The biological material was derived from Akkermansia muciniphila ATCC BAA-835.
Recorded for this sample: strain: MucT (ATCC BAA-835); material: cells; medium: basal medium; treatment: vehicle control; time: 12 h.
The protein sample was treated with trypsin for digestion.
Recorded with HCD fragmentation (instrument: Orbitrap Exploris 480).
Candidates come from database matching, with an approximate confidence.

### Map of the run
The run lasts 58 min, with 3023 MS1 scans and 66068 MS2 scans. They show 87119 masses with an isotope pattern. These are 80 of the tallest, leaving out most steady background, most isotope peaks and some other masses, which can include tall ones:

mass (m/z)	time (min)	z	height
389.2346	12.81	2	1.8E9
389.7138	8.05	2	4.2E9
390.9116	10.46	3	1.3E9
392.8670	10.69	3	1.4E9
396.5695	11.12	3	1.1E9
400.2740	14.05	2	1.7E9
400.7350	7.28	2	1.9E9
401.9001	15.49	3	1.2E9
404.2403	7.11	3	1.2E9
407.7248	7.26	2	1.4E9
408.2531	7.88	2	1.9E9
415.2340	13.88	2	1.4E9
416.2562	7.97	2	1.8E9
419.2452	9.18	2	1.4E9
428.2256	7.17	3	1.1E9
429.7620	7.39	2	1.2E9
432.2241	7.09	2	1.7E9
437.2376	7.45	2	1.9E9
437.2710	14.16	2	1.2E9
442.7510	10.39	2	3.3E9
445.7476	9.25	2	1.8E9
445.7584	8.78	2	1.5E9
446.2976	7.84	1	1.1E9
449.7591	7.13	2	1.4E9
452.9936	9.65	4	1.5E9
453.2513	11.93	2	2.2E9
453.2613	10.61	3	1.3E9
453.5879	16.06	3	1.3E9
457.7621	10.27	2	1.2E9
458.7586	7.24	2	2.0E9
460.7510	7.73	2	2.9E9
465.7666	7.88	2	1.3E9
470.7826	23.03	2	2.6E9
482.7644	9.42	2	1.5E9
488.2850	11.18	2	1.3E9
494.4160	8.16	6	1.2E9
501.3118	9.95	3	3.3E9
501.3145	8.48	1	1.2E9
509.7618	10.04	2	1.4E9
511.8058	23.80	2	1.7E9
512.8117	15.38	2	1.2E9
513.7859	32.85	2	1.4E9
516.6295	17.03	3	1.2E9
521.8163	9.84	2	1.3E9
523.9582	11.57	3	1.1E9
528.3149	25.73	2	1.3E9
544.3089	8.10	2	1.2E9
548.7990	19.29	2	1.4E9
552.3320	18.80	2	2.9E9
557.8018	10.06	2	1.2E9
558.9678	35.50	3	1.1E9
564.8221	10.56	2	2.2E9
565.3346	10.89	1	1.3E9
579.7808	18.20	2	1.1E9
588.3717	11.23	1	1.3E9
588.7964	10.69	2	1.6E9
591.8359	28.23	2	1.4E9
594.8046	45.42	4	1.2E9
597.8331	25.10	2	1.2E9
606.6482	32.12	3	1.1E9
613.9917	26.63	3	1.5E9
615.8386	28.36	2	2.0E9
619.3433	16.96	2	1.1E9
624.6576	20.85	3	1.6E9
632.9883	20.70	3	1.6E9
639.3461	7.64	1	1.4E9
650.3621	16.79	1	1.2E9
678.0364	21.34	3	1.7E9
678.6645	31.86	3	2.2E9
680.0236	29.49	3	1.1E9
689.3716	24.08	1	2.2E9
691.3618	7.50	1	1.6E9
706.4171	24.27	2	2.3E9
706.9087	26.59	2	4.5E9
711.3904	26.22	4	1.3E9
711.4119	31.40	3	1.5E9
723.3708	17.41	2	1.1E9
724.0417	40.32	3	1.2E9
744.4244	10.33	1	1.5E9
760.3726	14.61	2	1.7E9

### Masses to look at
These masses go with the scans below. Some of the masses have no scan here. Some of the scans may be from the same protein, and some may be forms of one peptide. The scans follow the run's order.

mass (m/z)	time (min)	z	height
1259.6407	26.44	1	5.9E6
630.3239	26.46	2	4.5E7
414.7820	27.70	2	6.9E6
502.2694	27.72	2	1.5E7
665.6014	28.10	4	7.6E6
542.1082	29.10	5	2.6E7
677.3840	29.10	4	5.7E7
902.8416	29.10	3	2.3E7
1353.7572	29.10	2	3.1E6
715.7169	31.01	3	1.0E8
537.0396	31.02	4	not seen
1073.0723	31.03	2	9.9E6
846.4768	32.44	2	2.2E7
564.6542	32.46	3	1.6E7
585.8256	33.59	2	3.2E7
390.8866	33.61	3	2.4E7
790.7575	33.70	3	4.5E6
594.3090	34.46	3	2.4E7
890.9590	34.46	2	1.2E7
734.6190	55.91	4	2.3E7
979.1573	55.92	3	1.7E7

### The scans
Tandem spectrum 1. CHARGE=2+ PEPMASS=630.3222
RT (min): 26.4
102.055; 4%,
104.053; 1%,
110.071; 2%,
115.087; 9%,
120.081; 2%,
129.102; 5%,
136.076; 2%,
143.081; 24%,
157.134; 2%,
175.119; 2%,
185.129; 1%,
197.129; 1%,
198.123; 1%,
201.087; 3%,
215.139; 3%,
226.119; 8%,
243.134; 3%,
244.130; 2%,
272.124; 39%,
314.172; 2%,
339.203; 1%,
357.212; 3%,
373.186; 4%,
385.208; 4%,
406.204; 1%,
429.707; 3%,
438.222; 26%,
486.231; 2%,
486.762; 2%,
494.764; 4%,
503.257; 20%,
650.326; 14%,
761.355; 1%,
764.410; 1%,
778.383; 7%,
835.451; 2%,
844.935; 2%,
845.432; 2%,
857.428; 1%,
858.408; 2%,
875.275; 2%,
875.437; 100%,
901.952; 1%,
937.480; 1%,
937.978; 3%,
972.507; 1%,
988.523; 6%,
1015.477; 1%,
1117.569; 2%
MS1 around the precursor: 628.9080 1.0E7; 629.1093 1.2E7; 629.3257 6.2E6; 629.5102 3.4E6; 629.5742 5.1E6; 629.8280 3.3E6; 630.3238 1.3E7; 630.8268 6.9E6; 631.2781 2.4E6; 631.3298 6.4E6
Peak identities:
y1 +R	175.119
y4 +GSS	406.204
y5 +P	503.257
y6 +F	650.326
y7 +Q	778.383
y8 +P	875.437
y8²⁺	438.222
y9 +L	988.523
y9²⁺	494.764
y10 +E	1117.569
b2 +AA	143.081
b3 +E	272.124
b4 +L	385.208
y5-NH3	486.231
y7-NH3	761.355
y8-H2O	857.428
y8-NH3	858.408
y8-NH3²⁺	429.707
a2	115.087
a3	244.130
a4	357.212
int(PQ-CO)	198.123
int(AE)	201.087
int(EL-CO)	215.139
int(PQ)	226.119
int(EL)	243.134
int(AEL)	314.172
int(LPQ)	339.203
int(PQF)	373.186
imm(E)	102.055
imm(F)	120.081
Shortlist:
1. AAELPQFPGSSR - high, 99%
From: Phenylalanine--tRNA ligase beta subunit (pheT, B2UP38)

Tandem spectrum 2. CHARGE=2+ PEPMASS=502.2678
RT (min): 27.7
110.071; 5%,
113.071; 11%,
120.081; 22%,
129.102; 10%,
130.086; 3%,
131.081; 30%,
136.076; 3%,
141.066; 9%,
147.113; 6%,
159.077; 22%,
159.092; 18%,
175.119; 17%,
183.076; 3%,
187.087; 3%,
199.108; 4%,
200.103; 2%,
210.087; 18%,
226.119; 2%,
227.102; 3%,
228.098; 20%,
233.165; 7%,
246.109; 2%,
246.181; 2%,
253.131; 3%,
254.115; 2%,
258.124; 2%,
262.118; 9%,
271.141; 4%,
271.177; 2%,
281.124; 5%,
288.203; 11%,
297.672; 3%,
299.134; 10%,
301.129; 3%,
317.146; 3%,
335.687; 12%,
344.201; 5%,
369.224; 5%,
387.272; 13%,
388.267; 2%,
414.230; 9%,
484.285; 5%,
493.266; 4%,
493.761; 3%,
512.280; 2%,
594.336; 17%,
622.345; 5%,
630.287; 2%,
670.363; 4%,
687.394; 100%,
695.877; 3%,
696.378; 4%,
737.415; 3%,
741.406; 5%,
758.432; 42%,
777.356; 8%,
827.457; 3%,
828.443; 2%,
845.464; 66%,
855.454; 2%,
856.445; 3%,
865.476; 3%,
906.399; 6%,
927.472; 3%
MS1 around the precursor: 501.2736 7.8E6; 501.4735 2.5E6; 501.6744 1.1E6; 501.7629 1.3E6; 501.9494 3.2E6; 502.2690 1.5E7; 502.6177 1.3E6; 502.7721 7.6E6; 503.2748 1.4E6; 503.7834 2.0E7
Peak identities:
y1 +R	175.119
y2 +L	288.203
y3 +V	387.272
y5 +WN	687.394
y5²⁺	344.201
y6 +A	758.432
y7 +S	845.464
b2 +GT	159.077
b3 +S	246.109
b4 +A	317.146
y2-NH3	271.177
y4-NH3	484.285
y5-NH3	670.363
y5-NH3²⁺	335.687
y6-NH3	741.406
y7-H2O	827.457
y7-NH3	828.443
y7-H2O²⁺	414.230
b2-H2O	141.066
b3-H2O	228.098
b4-H2O	299.134
a2	131.081
prec-H2O²⁺	493.266
prec-NH3²⁺	493.761
int(AW)	258.124
int(WN)	301.129
imm(W)	159.092
Shortlist:
1. GTSAWNVLR - fairly high, 90%
From: Phenylalanine--tRNA ligase beta subunit (pheT, B2UP38)

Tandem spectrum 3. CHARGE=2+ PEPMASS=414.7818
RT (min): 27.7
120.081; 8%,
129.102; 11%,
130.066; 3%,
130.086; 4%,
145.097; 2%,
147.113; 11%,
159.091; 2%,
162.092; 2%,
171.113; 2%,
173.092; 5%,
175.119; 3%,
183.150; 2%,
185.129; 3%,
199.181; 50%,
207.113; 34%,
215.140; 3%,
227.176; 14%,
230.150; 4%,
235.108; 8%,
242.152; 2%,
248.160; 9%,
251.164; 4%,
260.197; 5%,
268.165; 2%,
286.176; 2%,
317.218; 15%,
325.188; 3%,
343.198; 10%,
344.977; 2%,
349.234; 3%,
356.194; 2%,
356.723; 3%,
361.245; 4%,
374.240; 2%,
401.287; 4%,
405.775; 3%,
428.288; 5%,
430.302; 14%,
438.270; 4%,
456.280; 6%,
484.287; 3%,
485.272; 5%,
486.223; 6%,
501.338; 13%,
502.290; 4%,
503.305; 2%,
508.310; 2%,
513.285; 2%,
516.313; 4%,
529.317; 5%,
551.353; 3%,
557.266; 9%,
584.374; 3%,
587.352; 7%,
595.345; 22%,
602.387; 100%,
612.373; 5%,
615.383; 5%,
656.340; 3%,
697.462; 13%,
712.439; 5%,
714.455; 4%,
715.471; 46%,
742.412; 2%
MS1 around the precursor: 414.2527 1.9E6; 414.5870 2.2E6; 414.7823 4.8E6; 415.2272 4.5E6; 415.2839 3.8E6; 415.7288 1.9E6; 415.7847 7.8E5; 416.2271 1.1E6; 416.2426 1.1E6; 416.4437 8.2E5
Peak identities:
y1 +K	147.113
y2 +L	260.197
y3 +G	317.218
y4 +L	430.302
y5 +A	501.338
y6 +T	602.387
y7 +L	715.471
b2 +IL	227.176
y1-H2O	129.102
y1-NH3	130.086
y6-H2O	584.374
y7-H2O	697.462
y7-H2O²⁺	349.234
b6-H2O	551.353
a2	199.181
prec-H2O²⁺	405.775
int(TA-CO)	145.097
int(LG)	171.113
int(TA)	173.092
int(AL)	185.129
int(LT)	215.140
int(ALG)	242.152
int(LTA-H2O)	268.165
int(LTA)	286.176
int(TALG)	343.198
Shortlist:
1. ILTALGLK - high, 99%
From: Phenylalanine--tRNA ligase beta subunit (pheT, B2UP38)

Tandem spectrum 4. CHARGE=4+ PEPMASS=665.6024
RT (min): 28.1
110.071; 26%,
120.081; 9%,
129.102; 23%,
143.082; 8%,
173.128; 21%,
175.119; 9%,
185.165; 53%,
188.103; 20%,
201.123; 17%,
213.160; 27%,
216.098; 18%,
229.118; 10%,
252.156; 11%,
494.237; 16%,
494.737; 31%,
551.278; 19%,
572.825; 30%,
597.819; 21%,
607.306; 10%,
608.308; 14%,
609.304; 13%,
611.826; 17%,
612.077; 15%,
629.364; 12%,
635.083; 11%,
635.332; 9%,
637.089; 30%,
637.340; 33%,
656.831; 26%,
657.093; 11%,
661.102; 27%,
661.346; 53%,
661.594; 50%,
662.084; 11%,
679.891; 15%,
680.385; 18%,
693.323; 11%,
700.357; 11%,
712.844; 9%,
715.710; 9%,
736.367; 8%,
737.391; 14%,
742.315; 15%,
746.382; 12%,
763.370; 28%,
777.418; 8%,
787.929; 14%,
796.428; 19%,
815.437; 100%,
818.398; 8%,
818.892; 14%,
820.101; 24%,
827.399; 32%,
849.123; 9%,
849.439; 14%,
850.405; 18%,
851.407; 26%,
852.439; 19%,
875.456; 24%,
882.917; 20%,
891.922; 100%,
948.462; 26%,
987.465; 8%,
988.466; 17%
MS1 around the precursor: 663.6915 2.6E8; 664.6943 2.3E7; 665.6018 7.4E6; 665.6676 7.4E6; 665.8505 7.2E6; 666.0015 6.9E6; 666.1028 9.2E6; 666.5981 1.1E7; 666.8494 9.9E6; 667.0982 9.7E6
Peak identities:
y1 +R	175.119
y4²⁺ +RTA	252.156
y11²⁺	572.825
y12²⁺ +L	629.364
y13²⁺ +T	679.891
y15²⁺ +TD	787.929
y16²⁺ +E	852.439
y20³⁺	715.710
y22³⁺ +GK	777.418
y23³⁺ +G	796.428
y24³⁺ +G	815.437
y24⁴⁺	611.826
y25³⁺ +T	849.123
y25⁴⁺	637.089
b2 +NT	216.098
b14-NH3²⁺	693.323
a2	188.103
prec-H2O⁴⁺	661.102
prec-NH3⁴⁺	661.346
y24⁴⁺ 13C	612.077
y25⁴⁺ 13C	637.340
prec-NH3⁴⁺ 13C	661.594
Shortlist:
1. NTGGGKGRDIETDTLGILVSGDRTAR - high, 99%
From: Phenylalanine--tRNA ligase beta subunit (pheT, B2UP38)

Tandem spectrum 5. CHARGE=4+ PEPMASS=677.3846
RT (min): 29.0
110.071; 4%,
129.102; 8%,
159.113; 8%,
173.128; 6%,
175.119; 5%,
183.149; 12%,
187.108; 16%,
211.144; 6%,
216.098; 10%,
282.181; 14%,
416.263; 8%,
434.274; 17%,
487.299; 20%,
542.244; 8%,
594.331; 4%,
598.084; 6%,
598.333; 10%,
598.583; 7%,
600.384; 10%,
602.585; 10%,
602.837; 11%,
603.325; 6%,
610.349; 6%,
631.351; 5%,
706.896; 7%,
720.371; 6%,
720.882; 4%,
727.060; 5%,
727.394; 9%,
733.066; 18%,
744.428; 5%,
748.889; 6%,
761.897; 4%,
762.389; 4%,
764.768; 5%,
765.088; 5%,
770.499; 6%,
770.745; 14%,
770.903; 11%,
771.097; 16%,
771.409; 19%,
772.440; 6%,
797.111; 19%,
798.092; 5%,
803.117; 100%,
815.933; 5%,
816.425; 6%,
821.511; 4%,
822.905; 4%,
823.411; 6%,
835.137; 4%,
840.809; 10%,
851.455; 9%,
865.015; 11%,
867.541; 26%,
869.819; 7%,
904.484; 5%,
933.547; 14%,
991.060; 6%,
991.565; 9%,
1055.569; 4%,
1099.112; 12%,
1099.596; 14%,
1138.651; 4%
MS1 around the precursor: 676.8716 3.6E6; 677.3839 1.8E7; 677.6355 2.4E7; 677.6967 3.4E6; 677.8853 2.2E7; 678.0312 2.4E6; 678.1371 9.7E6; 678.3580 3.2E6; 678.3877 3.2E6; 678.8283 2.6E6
Peak identities:
y1 +R	175.119
y4 +AAV	416.263
y5 +A	487.299
y6 +I	600.384
y8 +GL	770.499
y9 +P	867.541
y9²⁺	434.274
y16²⁺	821.511
y17²⁺ +S	865.015
y18²⁺ +H	933.547
y19²⁺ +D	991.060
y20²⁺ +E	1055.569
y21³⁺ +S	733.066
y23³⁺ +PL	803.117
y23⁴⁺	602.585
y24³⁺ +L	840.809
y25³⁺ +S	869.819
b2 +VS	187.108
b3-H2O	282.181
b8-H2O	823.411
a2	159.113
int(LP-CO)	183.149
int(LP)	211.144
int(PLSED)	542.244
imm(H)	110.071
y23⁴⁺ 13C	602.837
y19²⁺ 13C	991.565
Shortlist:
1. VSLPLSEDHSVLRPAHTPGLIAAAVR - high, 99%
From: Phenylalanine--tRNA ligase beta subunit (pheT, B2UP38)

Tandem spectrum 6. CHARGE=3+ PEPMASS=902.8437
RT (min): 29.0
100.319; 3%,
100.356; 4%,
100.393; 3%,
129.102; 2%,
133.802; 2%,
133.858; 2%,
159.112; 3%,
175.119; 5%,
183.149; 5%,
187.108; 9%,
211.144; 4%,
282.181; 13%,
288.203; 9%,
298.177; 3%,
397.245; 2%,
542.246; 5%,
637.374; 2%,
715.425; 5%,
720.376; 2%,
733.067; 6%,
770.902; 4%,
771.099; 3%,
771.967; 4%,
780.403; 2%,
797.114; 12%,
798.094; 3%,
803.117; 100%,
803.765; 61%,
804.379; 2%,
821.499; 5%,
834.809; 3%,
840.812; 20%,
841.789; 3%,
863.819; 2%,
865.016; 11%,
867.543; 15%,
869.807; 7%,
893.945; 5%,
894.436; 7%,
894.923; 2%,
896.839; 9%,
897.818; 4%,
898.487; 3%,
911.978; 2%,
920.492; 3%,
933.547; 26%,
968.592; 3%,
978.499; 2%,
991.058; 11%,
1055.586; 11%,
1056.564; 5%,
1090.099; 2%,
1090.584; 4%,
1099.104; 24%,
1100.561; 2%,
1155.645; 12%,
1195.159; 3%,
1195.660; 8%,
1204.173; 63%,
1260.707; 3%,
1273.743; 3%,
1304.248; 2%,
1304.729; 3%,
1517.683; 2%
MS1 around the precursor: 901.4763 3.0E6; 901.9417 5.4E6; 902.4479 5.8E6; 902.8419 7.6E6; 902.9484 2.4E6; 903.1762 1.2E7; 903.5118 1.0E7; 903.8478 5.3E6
The same neutral mass as scan 5, in a different charge state and at about the same time. The peaks in common include that scan's y9, y16²⁺, y17²⁺, y18²⁺, y19²⁺, y20²⁺, y23³⁺ and y24³⁺.
Peak identities:
y1 +R	175.119
y9	867.543
y10 +T	968.592
y13 +PAH	1273.743
y13²⁺	637.374
y14²⁺ +R	715.425
y15²⁺ +L	771.967
y16²⁺ +V	821.499
y17²⁺ +S	865.016
y18²⁺ +H	933.547
y19²⁺ +D	991.058
y20²⁺ +E	1055.586
y21²⁺ +S	1099.104
y22²⁺ +L	1155.645
y23²⁺ +P	1204.173
y23³⁺	803.117
y24²⁺ +L	1260.707
y24³⁺	840.812
b2 +VS	187.108
b4 +LP	397.245
b9	978.499
b17²⁺	920.492
y21-H2O²⁺	1090.099
y21-NH3²⁺	1090.584
y23-H2O²⁺	1195.159
y23-NH3²⁺	1195.660
b3-H2O	282.181
b17-NH3²⁺	911.978
a2	159.112
prec-H2O³⁺	896.839
int(LP-CO)	183.149
int(LP)	211.144
int(SLP)	298.177
int(PLSED)	542.246
Shortlist:
1. VSLPLSEDHSVLRPAHTPGLIAAAVR - high, 99%
From: Phenylalanine--tRNA ligase beta subunit (pheT, B2UP38)

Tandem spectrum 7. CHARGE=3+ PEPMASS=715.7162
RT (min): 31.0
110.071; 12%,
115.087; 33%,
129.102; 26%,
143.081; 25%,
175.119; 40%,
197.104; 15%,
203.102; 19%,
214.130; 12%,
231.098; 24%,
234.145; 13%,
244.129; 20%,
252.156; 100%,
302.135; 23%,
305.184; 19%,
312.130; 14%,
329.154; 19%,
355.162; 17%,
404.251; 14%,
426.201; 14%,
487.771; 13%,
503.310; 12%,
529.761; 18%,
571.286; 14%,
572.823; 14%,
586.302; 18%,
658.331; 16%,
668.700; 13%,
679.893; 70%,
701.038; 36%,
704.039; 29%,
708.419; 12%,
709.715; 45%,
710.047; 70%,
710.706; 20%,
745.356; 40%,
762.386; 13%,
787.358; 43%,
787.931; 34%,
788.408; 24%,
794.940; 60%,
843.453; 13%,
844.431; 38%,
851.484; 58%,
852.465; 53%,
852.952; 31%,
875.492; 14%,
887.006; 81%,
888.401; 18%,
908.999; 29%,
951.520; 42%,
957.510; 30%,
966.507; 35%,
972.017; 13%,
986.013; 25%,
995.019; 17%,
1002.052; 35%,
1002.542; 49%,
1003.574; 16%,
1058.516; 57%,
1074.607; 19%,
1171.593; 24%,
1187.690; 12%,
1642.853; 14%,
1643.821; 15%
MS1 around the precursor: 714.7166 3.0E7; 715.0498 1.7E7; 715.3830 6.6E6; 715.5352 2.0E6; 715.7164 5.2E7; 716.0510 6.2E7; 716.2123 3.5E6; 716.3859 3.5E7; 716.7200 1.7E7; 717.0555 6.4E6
Relative to scan 4, the neutral mass is about 514.25 Da lighter. Recurring here: that scan's y1, y4²⁺, y11²⁺, y13²⁺ and y15²⁺.
Peak identities:
y1 +R	175.119
y4 +RTA	503.310
y4²⁺	252.156
y7 +SGD	762.386
y9²⁺ +LV	487.771
y11²⁺ +GI	572.823
y13²⁺ +TL	679.893
y15²⁺ +TD	787.931
y17²⁺ +IE	908.999
y18²⁺ +D	966.507
b2 +GR	214.130
b3 +D	329.154
b5 +IE	571.286
b7 +TD	787.358
b8 +T	888.401
b10 +LG	1058.516
b10²⁺	529.761
b11 +I	1171.593
b11²⁺	586.302
b16	1642.853
b19²⁺ +RTA	986.013
y6-NH3	658.331
y7-NH3	745.356
y8-H2O	843.453
y8-NH3	844.431
y9-NH3	957.510
b2-NH3	197.104
b3-NH3	312.130
prec-H2O³⁺	709.715
prec-NH3³⁺	710.047
int(ET-CO)	203.102
int(ET)	231.098
int(VSG)	244.129
Shortlist:
1. GRDIETDTLGILVSGDRTAR - high, 99%
From: Phenylalanine--tRNA ligase beta subunit (pheT, B2UP38)

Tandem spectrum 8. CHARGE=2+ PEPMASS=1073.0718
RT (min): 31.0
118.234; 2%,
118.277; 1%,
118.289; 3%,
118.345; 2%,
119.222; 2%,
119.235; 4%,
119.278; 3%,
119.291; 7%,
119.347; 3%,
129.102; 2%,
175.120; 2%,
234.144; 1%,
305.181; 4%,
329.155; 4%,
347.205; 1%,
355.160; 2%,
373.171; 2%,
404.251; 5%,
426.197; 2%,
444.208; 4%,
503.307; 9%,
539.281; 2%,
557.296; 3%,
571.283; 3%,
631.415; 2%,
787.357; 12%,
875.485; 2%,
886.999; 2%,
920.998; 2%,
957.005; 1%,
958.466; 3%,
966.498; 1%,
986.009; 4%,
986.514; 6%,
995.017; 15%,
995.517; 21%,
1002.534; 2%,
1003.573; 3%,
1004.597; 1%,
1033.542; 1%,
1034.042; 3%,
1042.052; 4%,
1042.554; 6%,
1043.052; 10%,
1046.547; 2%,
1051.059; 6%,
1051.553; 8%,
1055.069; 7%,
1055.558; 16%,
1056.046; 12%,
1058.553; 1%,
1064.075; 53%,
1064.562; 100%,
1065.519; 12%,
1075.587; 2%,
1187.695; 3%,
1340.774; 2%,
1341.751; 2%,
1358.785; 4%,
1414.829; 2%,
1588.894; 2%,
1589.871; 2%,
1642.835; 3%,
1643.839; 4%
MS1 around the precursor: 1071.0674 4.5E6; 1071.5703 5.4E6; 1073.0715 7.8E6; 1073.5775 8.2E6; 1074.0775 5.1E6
Same neutral mass as scan 7, at another charge and at about the same time. Recurring here: that scan's b3, b5, b7, b16, b19²⁺, y1, y4 and y18²⁺.
Peak identities:
y1 +R	175.120
y3 +TA	347.205
y4 +R	503.307
y13	1358.785
y18²⁺	966.498
b3 +GRD	329.155
b5 +IE	571.283
b7 +TD	787.357
b16	1642.835
b19²⁺ +RTA	986.009
y13-H2O	1340.774
y13-NH3	1341.751
prec-H2O²⁺	1064.075
prec-NH3²⁺	1064.562
b19²⁺ 13C	986.514
b16 13C	1643.839
Shortlist:
1. GRDIETDTLGILVSGDRTAR - fairly high, 90%
From: Phenylalanine--tRNA ligase beta subunit (pheT, B2UP38)

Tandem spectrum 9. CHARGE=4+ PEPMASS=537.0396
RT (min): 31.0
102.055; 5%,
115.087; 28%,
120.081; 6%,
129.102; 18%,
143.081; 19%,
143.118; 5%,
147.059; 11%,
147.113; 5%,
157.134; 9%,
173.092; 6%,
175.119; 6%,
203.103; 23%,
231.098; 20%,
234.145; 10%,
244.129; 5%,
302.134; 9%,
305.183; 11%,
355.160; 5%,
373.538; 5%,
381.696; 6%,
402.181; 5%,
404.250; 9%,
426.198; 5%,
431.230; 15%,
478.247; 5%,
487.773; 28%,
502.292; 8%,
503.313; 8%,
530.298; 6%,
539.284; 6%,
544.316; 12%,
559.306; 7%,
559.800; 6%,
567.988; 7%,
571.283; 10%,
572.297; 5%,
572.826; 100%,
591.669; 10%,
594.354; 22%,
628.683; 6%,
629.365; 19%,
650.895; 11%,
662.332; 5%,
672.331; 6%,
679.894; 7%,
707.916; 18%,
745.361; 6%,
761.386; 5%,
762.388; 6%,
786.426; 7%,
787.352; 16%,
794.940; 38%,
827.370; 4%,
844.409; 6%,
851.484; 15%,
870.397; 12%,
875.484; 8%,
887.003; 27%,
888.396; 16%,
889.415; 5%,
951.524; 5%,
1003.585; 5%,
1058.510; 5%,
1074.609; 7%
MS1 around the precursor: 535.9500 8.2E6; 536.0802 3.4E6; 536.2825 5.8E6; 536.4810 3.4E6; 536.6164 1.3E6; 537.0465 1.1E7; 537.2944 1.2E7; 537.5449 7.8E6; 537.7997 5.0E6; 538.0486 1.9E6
The same neutral mass as scan 8, in a different charge state and at about the same time. Recurring here: scan 8's b5, b7 and y1.
Peak identities:
y1 +R	175.119
y7	762.388
y7²⁺	381.696
y8²⁺ +V	431.230
y9²⁺ +L	487.773
y10²⁺ +I	544.316
y11²⁺ +G	572.826
y12²⁺ +L	629.365
y13²⁺ +T	679.894
b5	571.283
b6 +T	672.331
b7 +D	787.352
b10 +TLG	1058.510
y7-NH3	745.361
b8-H2O	870.397
int(VSG)	244.129
imm(E)	102.055
Shortlist:
1. GRDIETDTLGILVSGDRTAR - high, 99%
From: Phenylalanine--tRNA ligase beta subunit (pheT, B2UP38)

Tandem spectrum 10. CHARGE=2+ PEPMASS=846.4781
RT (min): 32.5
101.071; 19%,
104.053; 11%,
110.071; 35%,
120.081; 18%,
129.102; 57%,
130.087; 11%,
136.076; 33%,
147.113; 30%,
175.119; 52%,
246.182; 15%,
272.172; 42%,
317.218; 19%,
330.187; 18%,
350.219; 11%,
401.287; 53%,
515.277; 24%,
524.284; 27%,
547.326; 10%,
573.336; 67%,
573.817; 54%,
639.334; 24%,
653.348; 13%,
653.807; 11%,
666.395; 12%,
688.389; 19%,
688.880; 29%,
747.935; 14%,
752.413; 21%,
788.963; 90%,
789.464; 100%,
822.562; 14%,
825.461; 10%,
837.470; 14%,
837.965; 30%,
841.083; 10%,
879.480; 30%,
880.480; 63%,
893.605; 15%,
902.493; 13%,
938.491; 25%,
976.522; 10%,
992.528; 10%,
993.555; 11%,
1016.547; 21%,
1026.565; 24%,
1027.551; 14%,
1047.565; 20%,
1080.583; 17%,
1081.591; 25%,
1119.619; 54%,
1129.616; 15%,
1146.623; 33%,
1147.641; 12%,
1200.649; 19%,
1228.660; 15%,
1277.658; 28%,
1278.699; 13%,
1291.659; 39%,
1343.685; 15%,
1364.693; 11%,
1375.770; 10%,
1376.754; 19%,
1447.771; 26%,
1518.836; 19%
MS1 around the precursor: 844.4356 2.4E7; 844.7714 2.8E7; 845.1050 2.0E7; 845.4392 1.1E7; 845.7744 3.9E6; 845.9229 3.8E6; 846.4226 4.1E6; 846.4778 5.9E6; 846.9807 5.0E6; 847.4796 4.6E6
Peak identities:
y1 +R	175.119
y3 +LI	401.287
y5 +GD	573.336
y9	1026.565
y14²⁺	788.963
b6	666.395
b10	1119.619
b12 +GD	1291.659
y12-NH3	1375.770
y12-NH3²⁺	688.389
prec-H2O²⁺	837.470
prec-NH3²⁺	837.965
imm(Q)	101.071
y14²⁺ 13C	789.464
Shortlist:
1. DALPLRPLQDGDLIR - fairly high, 90%
From: Phenylalanine--tRNA ligase beta subunit (pheT, B2UP38)

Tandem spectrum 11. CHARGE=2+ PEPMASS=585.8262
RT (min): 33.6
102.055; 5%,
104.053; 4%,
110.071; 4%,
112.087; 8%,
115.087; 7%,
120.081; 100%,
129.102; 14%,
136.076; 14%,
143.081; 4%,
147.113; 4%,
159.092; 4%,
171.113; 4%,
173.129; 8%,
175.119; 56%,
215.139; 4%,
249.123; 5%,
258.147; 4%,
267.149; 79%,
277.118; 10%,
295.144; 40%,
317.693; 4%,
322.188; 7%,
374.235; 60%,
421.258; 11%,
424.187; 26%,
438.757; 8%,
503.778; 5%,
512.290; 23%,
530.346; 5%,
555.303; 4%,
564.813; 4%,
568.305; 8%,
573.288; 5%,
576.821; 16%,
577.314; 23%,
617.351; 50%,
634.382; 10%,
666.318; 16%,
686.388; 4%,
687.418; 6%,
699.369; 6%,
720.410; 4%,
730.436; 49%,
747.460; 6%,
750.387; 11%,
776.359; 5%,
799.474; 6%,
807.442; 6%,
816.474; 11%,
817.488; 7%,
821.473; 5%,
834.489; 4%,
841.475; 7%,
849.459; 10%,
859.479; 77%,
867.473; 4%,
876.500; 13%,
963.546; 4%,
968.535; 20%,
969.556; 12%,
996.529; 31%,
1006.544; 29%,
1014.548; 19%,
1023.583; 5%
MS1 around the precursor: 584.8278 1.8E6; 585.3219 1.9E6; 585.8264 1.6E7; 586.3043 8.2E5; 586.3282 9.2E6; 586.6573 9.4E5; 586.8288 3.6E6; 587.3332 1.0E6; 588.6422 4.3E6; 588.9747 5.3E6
Peak identities:
y1 +R	175.119
y2 +F	322.188
y3 +V	421.258
y5 +GR	634.382
y5²⁺	317.693
y6 +L	747.460
y6²⁺	374.235
y7 +E	876.500
y7²⁺	438.757
y8 +F	1023.583
y8²⁺	512.290
b2 +FF	295.144
b3 +E	424.187
b6 +LGR	750.387
b7 +V	849.459
b8 +F	996.529
y5-NH3	617.351
y6-NH3	730.436
y7-NH3	859.479
y8-NH3	1006.544
y8-NH3²⁺	503.778
a2	267.149
a8	968.535
prec-H2O²⁺	576.821
prec-NH3²⁺	577.314
int(LG)	171.113
int(FE-CO)	249.123
int(FE)	277.118
imm(E)	102.055
imm(R-NH3)	112.087
imm(F)	120.081
Shortlist:
1. FFELGRVFR - high, 99%
From: Phenylalanine--tRNA ligase beta subunit (pheT, B2UP38)

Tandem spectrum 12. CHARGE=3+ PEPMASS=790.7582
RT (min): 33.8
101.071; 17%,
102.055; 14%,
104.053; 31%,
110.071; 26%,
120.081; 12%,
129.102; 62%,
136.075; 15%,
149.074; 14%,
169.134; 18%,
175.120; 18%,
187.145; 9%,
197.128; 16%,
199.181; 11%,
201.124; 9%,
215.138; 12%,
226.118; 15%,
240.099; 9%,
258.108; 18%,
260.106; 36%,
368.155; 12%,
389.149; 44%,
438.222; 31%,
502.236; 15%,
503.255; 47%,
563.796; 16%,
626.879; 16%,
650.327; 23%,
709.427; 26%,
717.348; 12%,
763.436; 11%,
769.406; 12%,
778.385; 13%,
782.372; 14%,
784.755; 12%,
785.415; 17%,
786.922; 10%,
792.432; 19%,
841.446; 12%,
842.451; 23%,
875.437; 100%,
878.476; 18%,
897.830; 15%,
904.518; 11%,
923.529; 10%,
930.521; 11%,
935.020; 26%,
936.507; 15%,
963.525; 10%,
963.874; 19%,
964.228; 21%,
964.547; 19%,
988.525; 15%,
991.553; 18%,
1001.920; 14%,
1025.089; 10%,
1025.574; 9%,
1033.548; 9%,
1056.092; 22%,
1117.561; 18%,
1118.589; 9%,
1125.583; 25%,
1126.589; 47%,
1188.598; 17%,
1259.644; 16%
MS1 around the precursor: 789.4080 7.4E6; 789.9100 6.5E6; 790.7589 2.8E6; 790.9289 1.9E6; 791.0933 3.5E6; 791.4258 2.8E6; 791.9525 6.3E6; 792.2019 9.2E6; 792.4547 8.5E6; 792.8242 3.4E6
Compared with scan 1, this peptide measures about 1110.62 Da heavier. Recurring here: scan 1's y1, y5, y6, y7, y8, y8²⁺, y9 and y10.
Peak identities:
y1 +R	175.120
y5	503.255
y6 +F	650.327
y7 +Q	778.385
y8 +P	875.437
y8²⁺	438.222
y9 +L	988.525
y10 +E	1117.561
y11 +A	1188.598
y12 +A	1259.644
y15²⁺ +PVK	792.432
y17²⁺ +TA	878.476
y18²⁺ +L	935.020
y19²⁺ +I	991.553
y20²⁺ +E	1056.092
b2 +MQ	260.106
b3 +E	389.149
b4 +I	502.236
prec-H2O³⁺	784.755
int(PV-CO)	169.134
int(LT-CO)	187.145
int(PV)	197.128
int(LT)	215.138
int(PQ)	226.118
int(QE-H2O)	240.099
int(QE)	258.108
imm(Q)	101.071
imm(E)	102.055
imm(M)	104.053
imm(F)	120.081
Shortlist:
1. MQEILTAPVKAAELPQFPGSSR - high, 99%
From: Phenylalanine--tRNA ligase beta subunit (pheT, B2UP38)

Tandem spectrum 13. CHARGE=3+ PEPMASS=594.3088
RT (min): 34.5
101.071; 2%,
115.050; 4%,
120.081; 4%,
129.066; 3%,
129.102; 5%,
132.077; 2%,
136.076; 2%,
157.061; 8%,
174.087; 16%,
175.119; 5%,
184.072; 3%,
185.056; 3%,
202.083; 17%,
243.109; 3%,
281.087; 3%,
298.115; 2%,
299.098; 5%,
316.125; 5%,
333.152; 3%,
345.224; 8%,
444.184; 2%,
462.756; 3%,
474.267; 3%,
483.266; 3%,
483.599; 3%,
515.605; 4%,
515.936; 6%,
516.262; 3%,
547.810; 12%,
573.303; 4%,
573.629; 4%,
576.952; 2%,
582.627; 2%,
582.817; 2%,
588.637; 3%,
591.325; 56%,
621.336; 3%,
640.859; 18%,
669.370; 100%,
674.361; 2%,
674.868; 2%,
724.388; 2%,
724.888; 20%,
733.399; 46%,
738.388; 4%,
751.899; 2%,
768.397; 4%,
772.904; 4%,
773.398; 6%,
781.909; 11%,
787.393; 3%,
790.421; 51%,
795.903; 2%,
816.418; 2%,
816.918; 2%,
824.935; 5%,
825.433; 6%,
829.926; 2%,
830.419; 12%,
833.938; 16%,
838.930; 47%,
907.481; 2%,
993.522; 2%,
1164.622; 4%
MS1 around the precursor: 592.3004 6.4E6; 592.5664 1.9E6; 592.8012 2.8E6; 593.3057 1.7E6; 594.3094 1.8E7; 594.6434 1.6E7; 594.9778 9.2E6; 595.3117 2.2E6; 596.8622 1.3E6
Peak identities:
y1 +R	175.119
y3 +LG	345.224
y4 +E	474.267
y5 +F	621.336
y6 +F	768.397
y7²⁺ +R	462.756
y9²⁺ +GL	547.810
y10²⁺ +S	591.325
y11²⁺ +V	640.859
y12²⁺ +G	669.370
y13²⁺ +Q	733.399
y14²⁺ +N	790.421
y15²⁺ +S	833.938
b2 +NS	202.083
b3 +N	316.125
b4 +Q	444.184
y7-NH3	907.481
y10-NH3	1164.622
y10-NH3²⁺	582.817
y13-H2O²⁺	724.388
y13-NH3²⁺	724.888
y14-NH3²⁺	781.909
y15-H2O²⁺	824.935
b2-H2O	184.072
b2-NH3	185.056
b3-H2O	298.115
b3-NH3	299.098
a2	174.087
prec-NH3³⁺	588.637
int(NQ)	243.109
imm(Q)	101.071
imm(F)	120.081
y15-H2O²⁺ 13C	825.433
Shortlist:
1. NSNQGVSGLRFFELGR - high, 99%
From: Phenylalanine--tRNA ligase beta subunit (pheT, B2UP38)

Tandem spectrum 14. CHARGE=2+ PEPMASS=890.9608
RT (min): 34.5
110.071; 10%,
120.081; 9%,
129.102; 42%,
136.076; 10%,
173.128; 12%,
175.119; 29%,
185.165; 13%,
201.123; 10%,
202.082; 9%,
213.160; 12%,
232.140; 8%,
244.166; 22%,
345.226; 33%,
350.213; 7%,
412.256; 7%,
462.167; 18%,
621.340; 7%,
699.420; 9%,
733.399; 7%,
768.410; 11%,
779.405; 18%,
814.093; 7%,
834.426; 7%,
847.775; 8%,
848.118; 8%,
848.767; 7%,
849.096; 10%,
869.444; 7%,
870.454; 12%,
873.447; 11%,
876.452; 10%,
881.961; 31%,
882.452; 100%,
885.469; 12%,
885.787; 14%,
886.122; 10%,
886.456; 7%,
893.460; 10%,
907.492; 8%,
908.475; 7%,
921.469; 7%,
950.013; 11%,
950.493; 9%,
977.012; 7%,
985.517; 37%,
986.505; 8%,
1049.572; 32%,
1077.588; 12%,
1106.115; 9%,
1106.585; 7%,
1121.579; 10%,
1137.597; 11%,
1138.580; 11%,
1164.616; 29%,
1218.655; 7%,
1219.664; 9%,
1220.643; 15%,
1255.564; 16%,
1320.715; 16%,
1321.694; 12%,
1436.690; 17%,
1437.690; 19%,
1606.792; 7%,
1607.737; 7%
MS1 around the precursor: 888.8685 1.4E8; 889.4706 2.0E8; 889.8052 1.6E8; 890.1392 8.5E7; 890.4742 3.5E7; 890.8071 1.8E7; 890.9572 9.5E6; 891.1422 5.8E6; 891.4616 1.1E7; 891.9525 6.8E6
Same neutral mass as scan 13, in a different charge state and at about the same time. Shared peaks include that scan's b2, y1, y3, y5, y6 and y13²⁺.
Peak identities:
y1 +R	175.119
y2 +G	232.140
y3 +L	345.226
y5 +FE	621.340
y6 +F	768.410
y13²⁺	733.399
b2 +NS	202.082
b13	1436.690
b15 +LG	1606.792
y9-NH3	1077.588
y10-NH3	1164.616
y12-NH3	1320.715
prec-H2O²⁺	881.961
prec-NH3²⁺	882.452
imm(F)	120.081
b13 13C	1437.690
Shortlist:
1. NSNQGVSGLRFFELGR - fairly high, 90%
From: Phenylalanine--tRNA ligase beta subunit (pheT, B2UP38)

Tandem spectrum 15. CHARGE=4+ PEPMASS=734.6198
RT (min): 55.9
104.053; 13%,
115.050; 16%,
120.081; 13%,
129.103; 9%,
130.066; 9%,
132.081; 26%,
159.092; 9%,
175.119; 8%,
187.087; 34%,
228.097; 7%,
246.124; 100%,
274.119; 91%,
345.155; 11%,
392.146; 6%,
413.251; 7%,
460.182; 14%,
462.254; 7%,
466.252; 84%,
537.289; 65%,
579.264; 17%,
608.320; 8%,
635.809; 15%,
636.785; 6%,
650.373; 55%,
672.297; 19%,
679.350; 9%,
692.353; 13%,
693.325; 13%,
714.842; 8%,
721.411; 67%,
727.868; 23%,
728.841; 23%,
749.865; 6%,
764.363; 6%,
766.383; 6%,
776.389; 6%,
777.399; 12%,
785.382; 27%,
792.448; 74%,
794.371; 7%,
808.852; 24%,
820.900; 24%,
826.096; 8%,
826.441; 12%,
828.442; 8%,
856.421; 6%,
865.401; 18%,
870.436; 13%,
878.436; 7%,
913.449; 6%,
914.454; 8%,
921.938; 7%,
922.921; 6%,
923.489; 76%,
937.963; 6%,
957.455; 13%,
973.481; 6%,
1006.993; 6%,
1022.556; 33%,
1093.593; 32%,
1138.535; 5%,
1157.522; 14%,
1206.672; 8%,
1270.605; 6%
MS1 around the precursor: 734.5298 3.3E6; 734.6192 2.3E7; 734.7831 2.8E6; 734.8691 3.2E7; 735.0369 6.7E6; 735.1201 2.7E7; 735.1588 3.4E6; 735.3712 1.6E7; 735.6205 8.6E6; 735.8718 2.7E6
Peak identities:
y1 +R	175.119
y4 +PGH	466.252
y5 +A	537.289
y6 +L	650.373
y7 +A	721.411
y8 +A	792.448
y9 +M	923.489
y10 +V	1022.556
y11 +A	1093.593
y12 +L	1206.672
y23³⁺	826.096
b2 +SW	274.119
b3 +A	345.155
b4 +D	460.182
b10	1138.535
b14²⁺	808.852
b15²⁺ +L	865.401
b16²⁺ +L	921.938
b17²⁺ +A	957.455
b18²⁺ +V	1006.993
a2	246.124
int(FED)	392.146
int(PRPEQA)	679.350
imm(M)	104.053
imm(F)	120.081
imm(W)	159.092
Shortlist:
1. SWADPRPEQASFEDLLAVMAALAPGHR - high, 99%
From: Phenylalanine--tRNA ligase beta subunit (pheT, B2UP38)

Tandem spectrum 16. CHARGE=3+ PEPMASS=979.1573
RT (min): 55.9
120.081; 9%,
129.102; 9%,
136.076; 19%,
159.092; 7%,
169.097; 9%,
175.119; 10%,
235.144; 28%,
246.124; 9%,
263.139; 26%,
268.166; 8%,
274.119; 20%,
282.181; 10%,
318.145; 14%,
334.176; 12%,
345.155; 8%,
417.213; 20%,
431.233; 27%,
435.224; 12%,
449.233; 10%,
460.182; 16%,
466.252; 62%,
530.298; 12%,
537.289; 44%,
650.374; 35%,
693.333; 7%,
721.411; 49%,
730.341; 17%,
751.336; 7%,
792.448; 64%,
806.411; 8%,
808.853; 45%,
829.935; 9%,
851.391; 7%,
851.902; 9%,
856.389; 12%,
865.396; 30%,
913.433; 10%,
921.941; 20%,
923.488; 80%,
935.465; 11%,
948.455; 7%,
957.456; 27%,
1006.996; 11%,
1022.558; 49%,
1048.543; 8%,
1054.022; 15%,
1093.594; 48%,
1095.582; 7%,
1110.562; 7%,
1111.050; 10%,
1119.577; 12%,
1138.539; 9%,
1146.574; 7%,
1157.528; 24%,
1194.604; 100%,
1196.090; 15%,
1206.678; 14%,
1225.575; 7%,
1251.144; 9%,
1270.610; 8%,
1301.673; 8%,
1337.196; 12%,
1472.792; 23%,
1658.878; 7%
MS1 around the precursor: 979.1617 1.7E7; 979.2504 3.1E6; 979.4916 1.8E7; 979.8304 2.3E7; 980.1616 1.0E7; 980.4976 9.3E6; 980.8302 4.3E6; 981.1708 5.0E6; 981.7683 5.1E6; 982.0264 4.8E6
The same neutral mass as scan 15, at another charge and at about the same time. Recurring here: scan 15's y5, y6, y7, y8, y9, y10, y11 and y12.
Peak identities:
y1 +R	175.119
y4 +PGH	466.252
y5 +A	537.289
y6 +L	650.374
y7 +A	721.411
y8 +A	792.448
y9 +M	923.488
y10 +V	1022.558
y11 +A	1093.594
y12 +L	1206.678
b2 +SW	274.119
b3 +A	345.155
b4 +D	460.182
b10	1138.539
b13²⁺ +SFE	751.336
b14²⁺ +D	808.853
b15²⁺ +L	865.396
b16²⁺ +L	921.941
b17²⁺ +A	957.456
b18²⁺ +V	1006.996
b15-H2O²⁺	856.389
b17-H2O²⁺	948.455
a2	246.124
int(AP)	169.097
int(LAP)	282.181
imm(F)	120.081
imm(W)	159.092
Shortlist:
1. SWADPRPEQASFEDLLAVMAALAPGHR - high, 99%
From: Phenylalanine--tRNA ligase beta subunit (pheT, B2UP38)
Probable co-eluting peptide: VYATLPAIFGEDWPQKALELFDAGGAR (3+), giving b2 263.139, b3 334.176, y5 431.233, b4 435.224, y7 693.333, y8 806.411, y9 935.465, y10 1048.543, y11 1119.577, y14 1472.792

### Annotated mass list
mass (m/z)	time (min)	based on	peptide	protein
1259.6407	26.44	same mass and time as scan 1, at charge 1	AAELPQFPGSSR	pheT
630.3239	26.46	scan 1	AAELPQFPGSSR	pheT
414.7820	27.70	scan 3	ILTALGLK	pheT
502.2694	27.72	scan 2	GTSAWNVLR	pheT
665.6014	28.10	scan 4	NTGGGKGRDIETDTLGILVSGDRTAR	pheT
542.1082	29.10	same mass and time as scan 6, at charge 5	VSLPLSEDHSVLRPAHTPGLIAAAVR	pheT
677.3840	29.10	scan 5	VSLPLSEDHSVLRPAHTPGLIAAAVR	pheT
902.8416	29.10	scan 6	VSLPLSEDHSVLRPAHTPGLIAAAVR	pheT
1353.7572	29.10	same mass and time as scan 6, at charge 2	VSLPLSEDHSVLRPAHTPGLIAAAVR	pheT
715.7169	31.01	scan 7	GRDIETDTLGILVSGDRTAR	pheT
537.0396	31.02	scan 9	GRDIETDTLGILVSGDRTAR	pheT
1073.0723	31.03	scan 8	GRDIETDTLGILVSGDRTAR	pheT
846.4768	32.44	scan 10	DALPLRPLQDGDLIR	pheT
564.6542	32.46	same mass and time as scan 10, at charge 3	DALPLRPLQDGDLIR	pheT
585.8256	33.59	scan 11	FFELGRVFR	pheT
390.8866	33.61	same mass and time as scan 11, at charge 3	FFELGRVFR	pheT
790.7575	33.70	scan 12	MQEILTAPVKAAELPQFPGSSR	pheT
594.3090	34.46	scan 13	NSNQGVSGLRFFELGR	pheT
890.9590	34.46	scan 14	NSNQGVSGLRFFELGR	pheT
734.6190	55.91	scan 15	SWADPRPEQASFEDLLAVMAALAPGHR	pheT
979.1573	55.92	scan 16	SWADPRPEQASFEDLLAVMAALAPGHR	pheT

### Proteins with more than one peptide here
- Scans 1, 2, 3, 4, 5, 6, 7, 8, 9, 10, 11, 12, 13, 14, 15 and 16: 11 peptides of Phenylalanine--tRNA ligase beta subunit (pheT, B2UP38). These scans cover residues 364-372, 461-468, 561-673 and 728-749 of its 839 residues.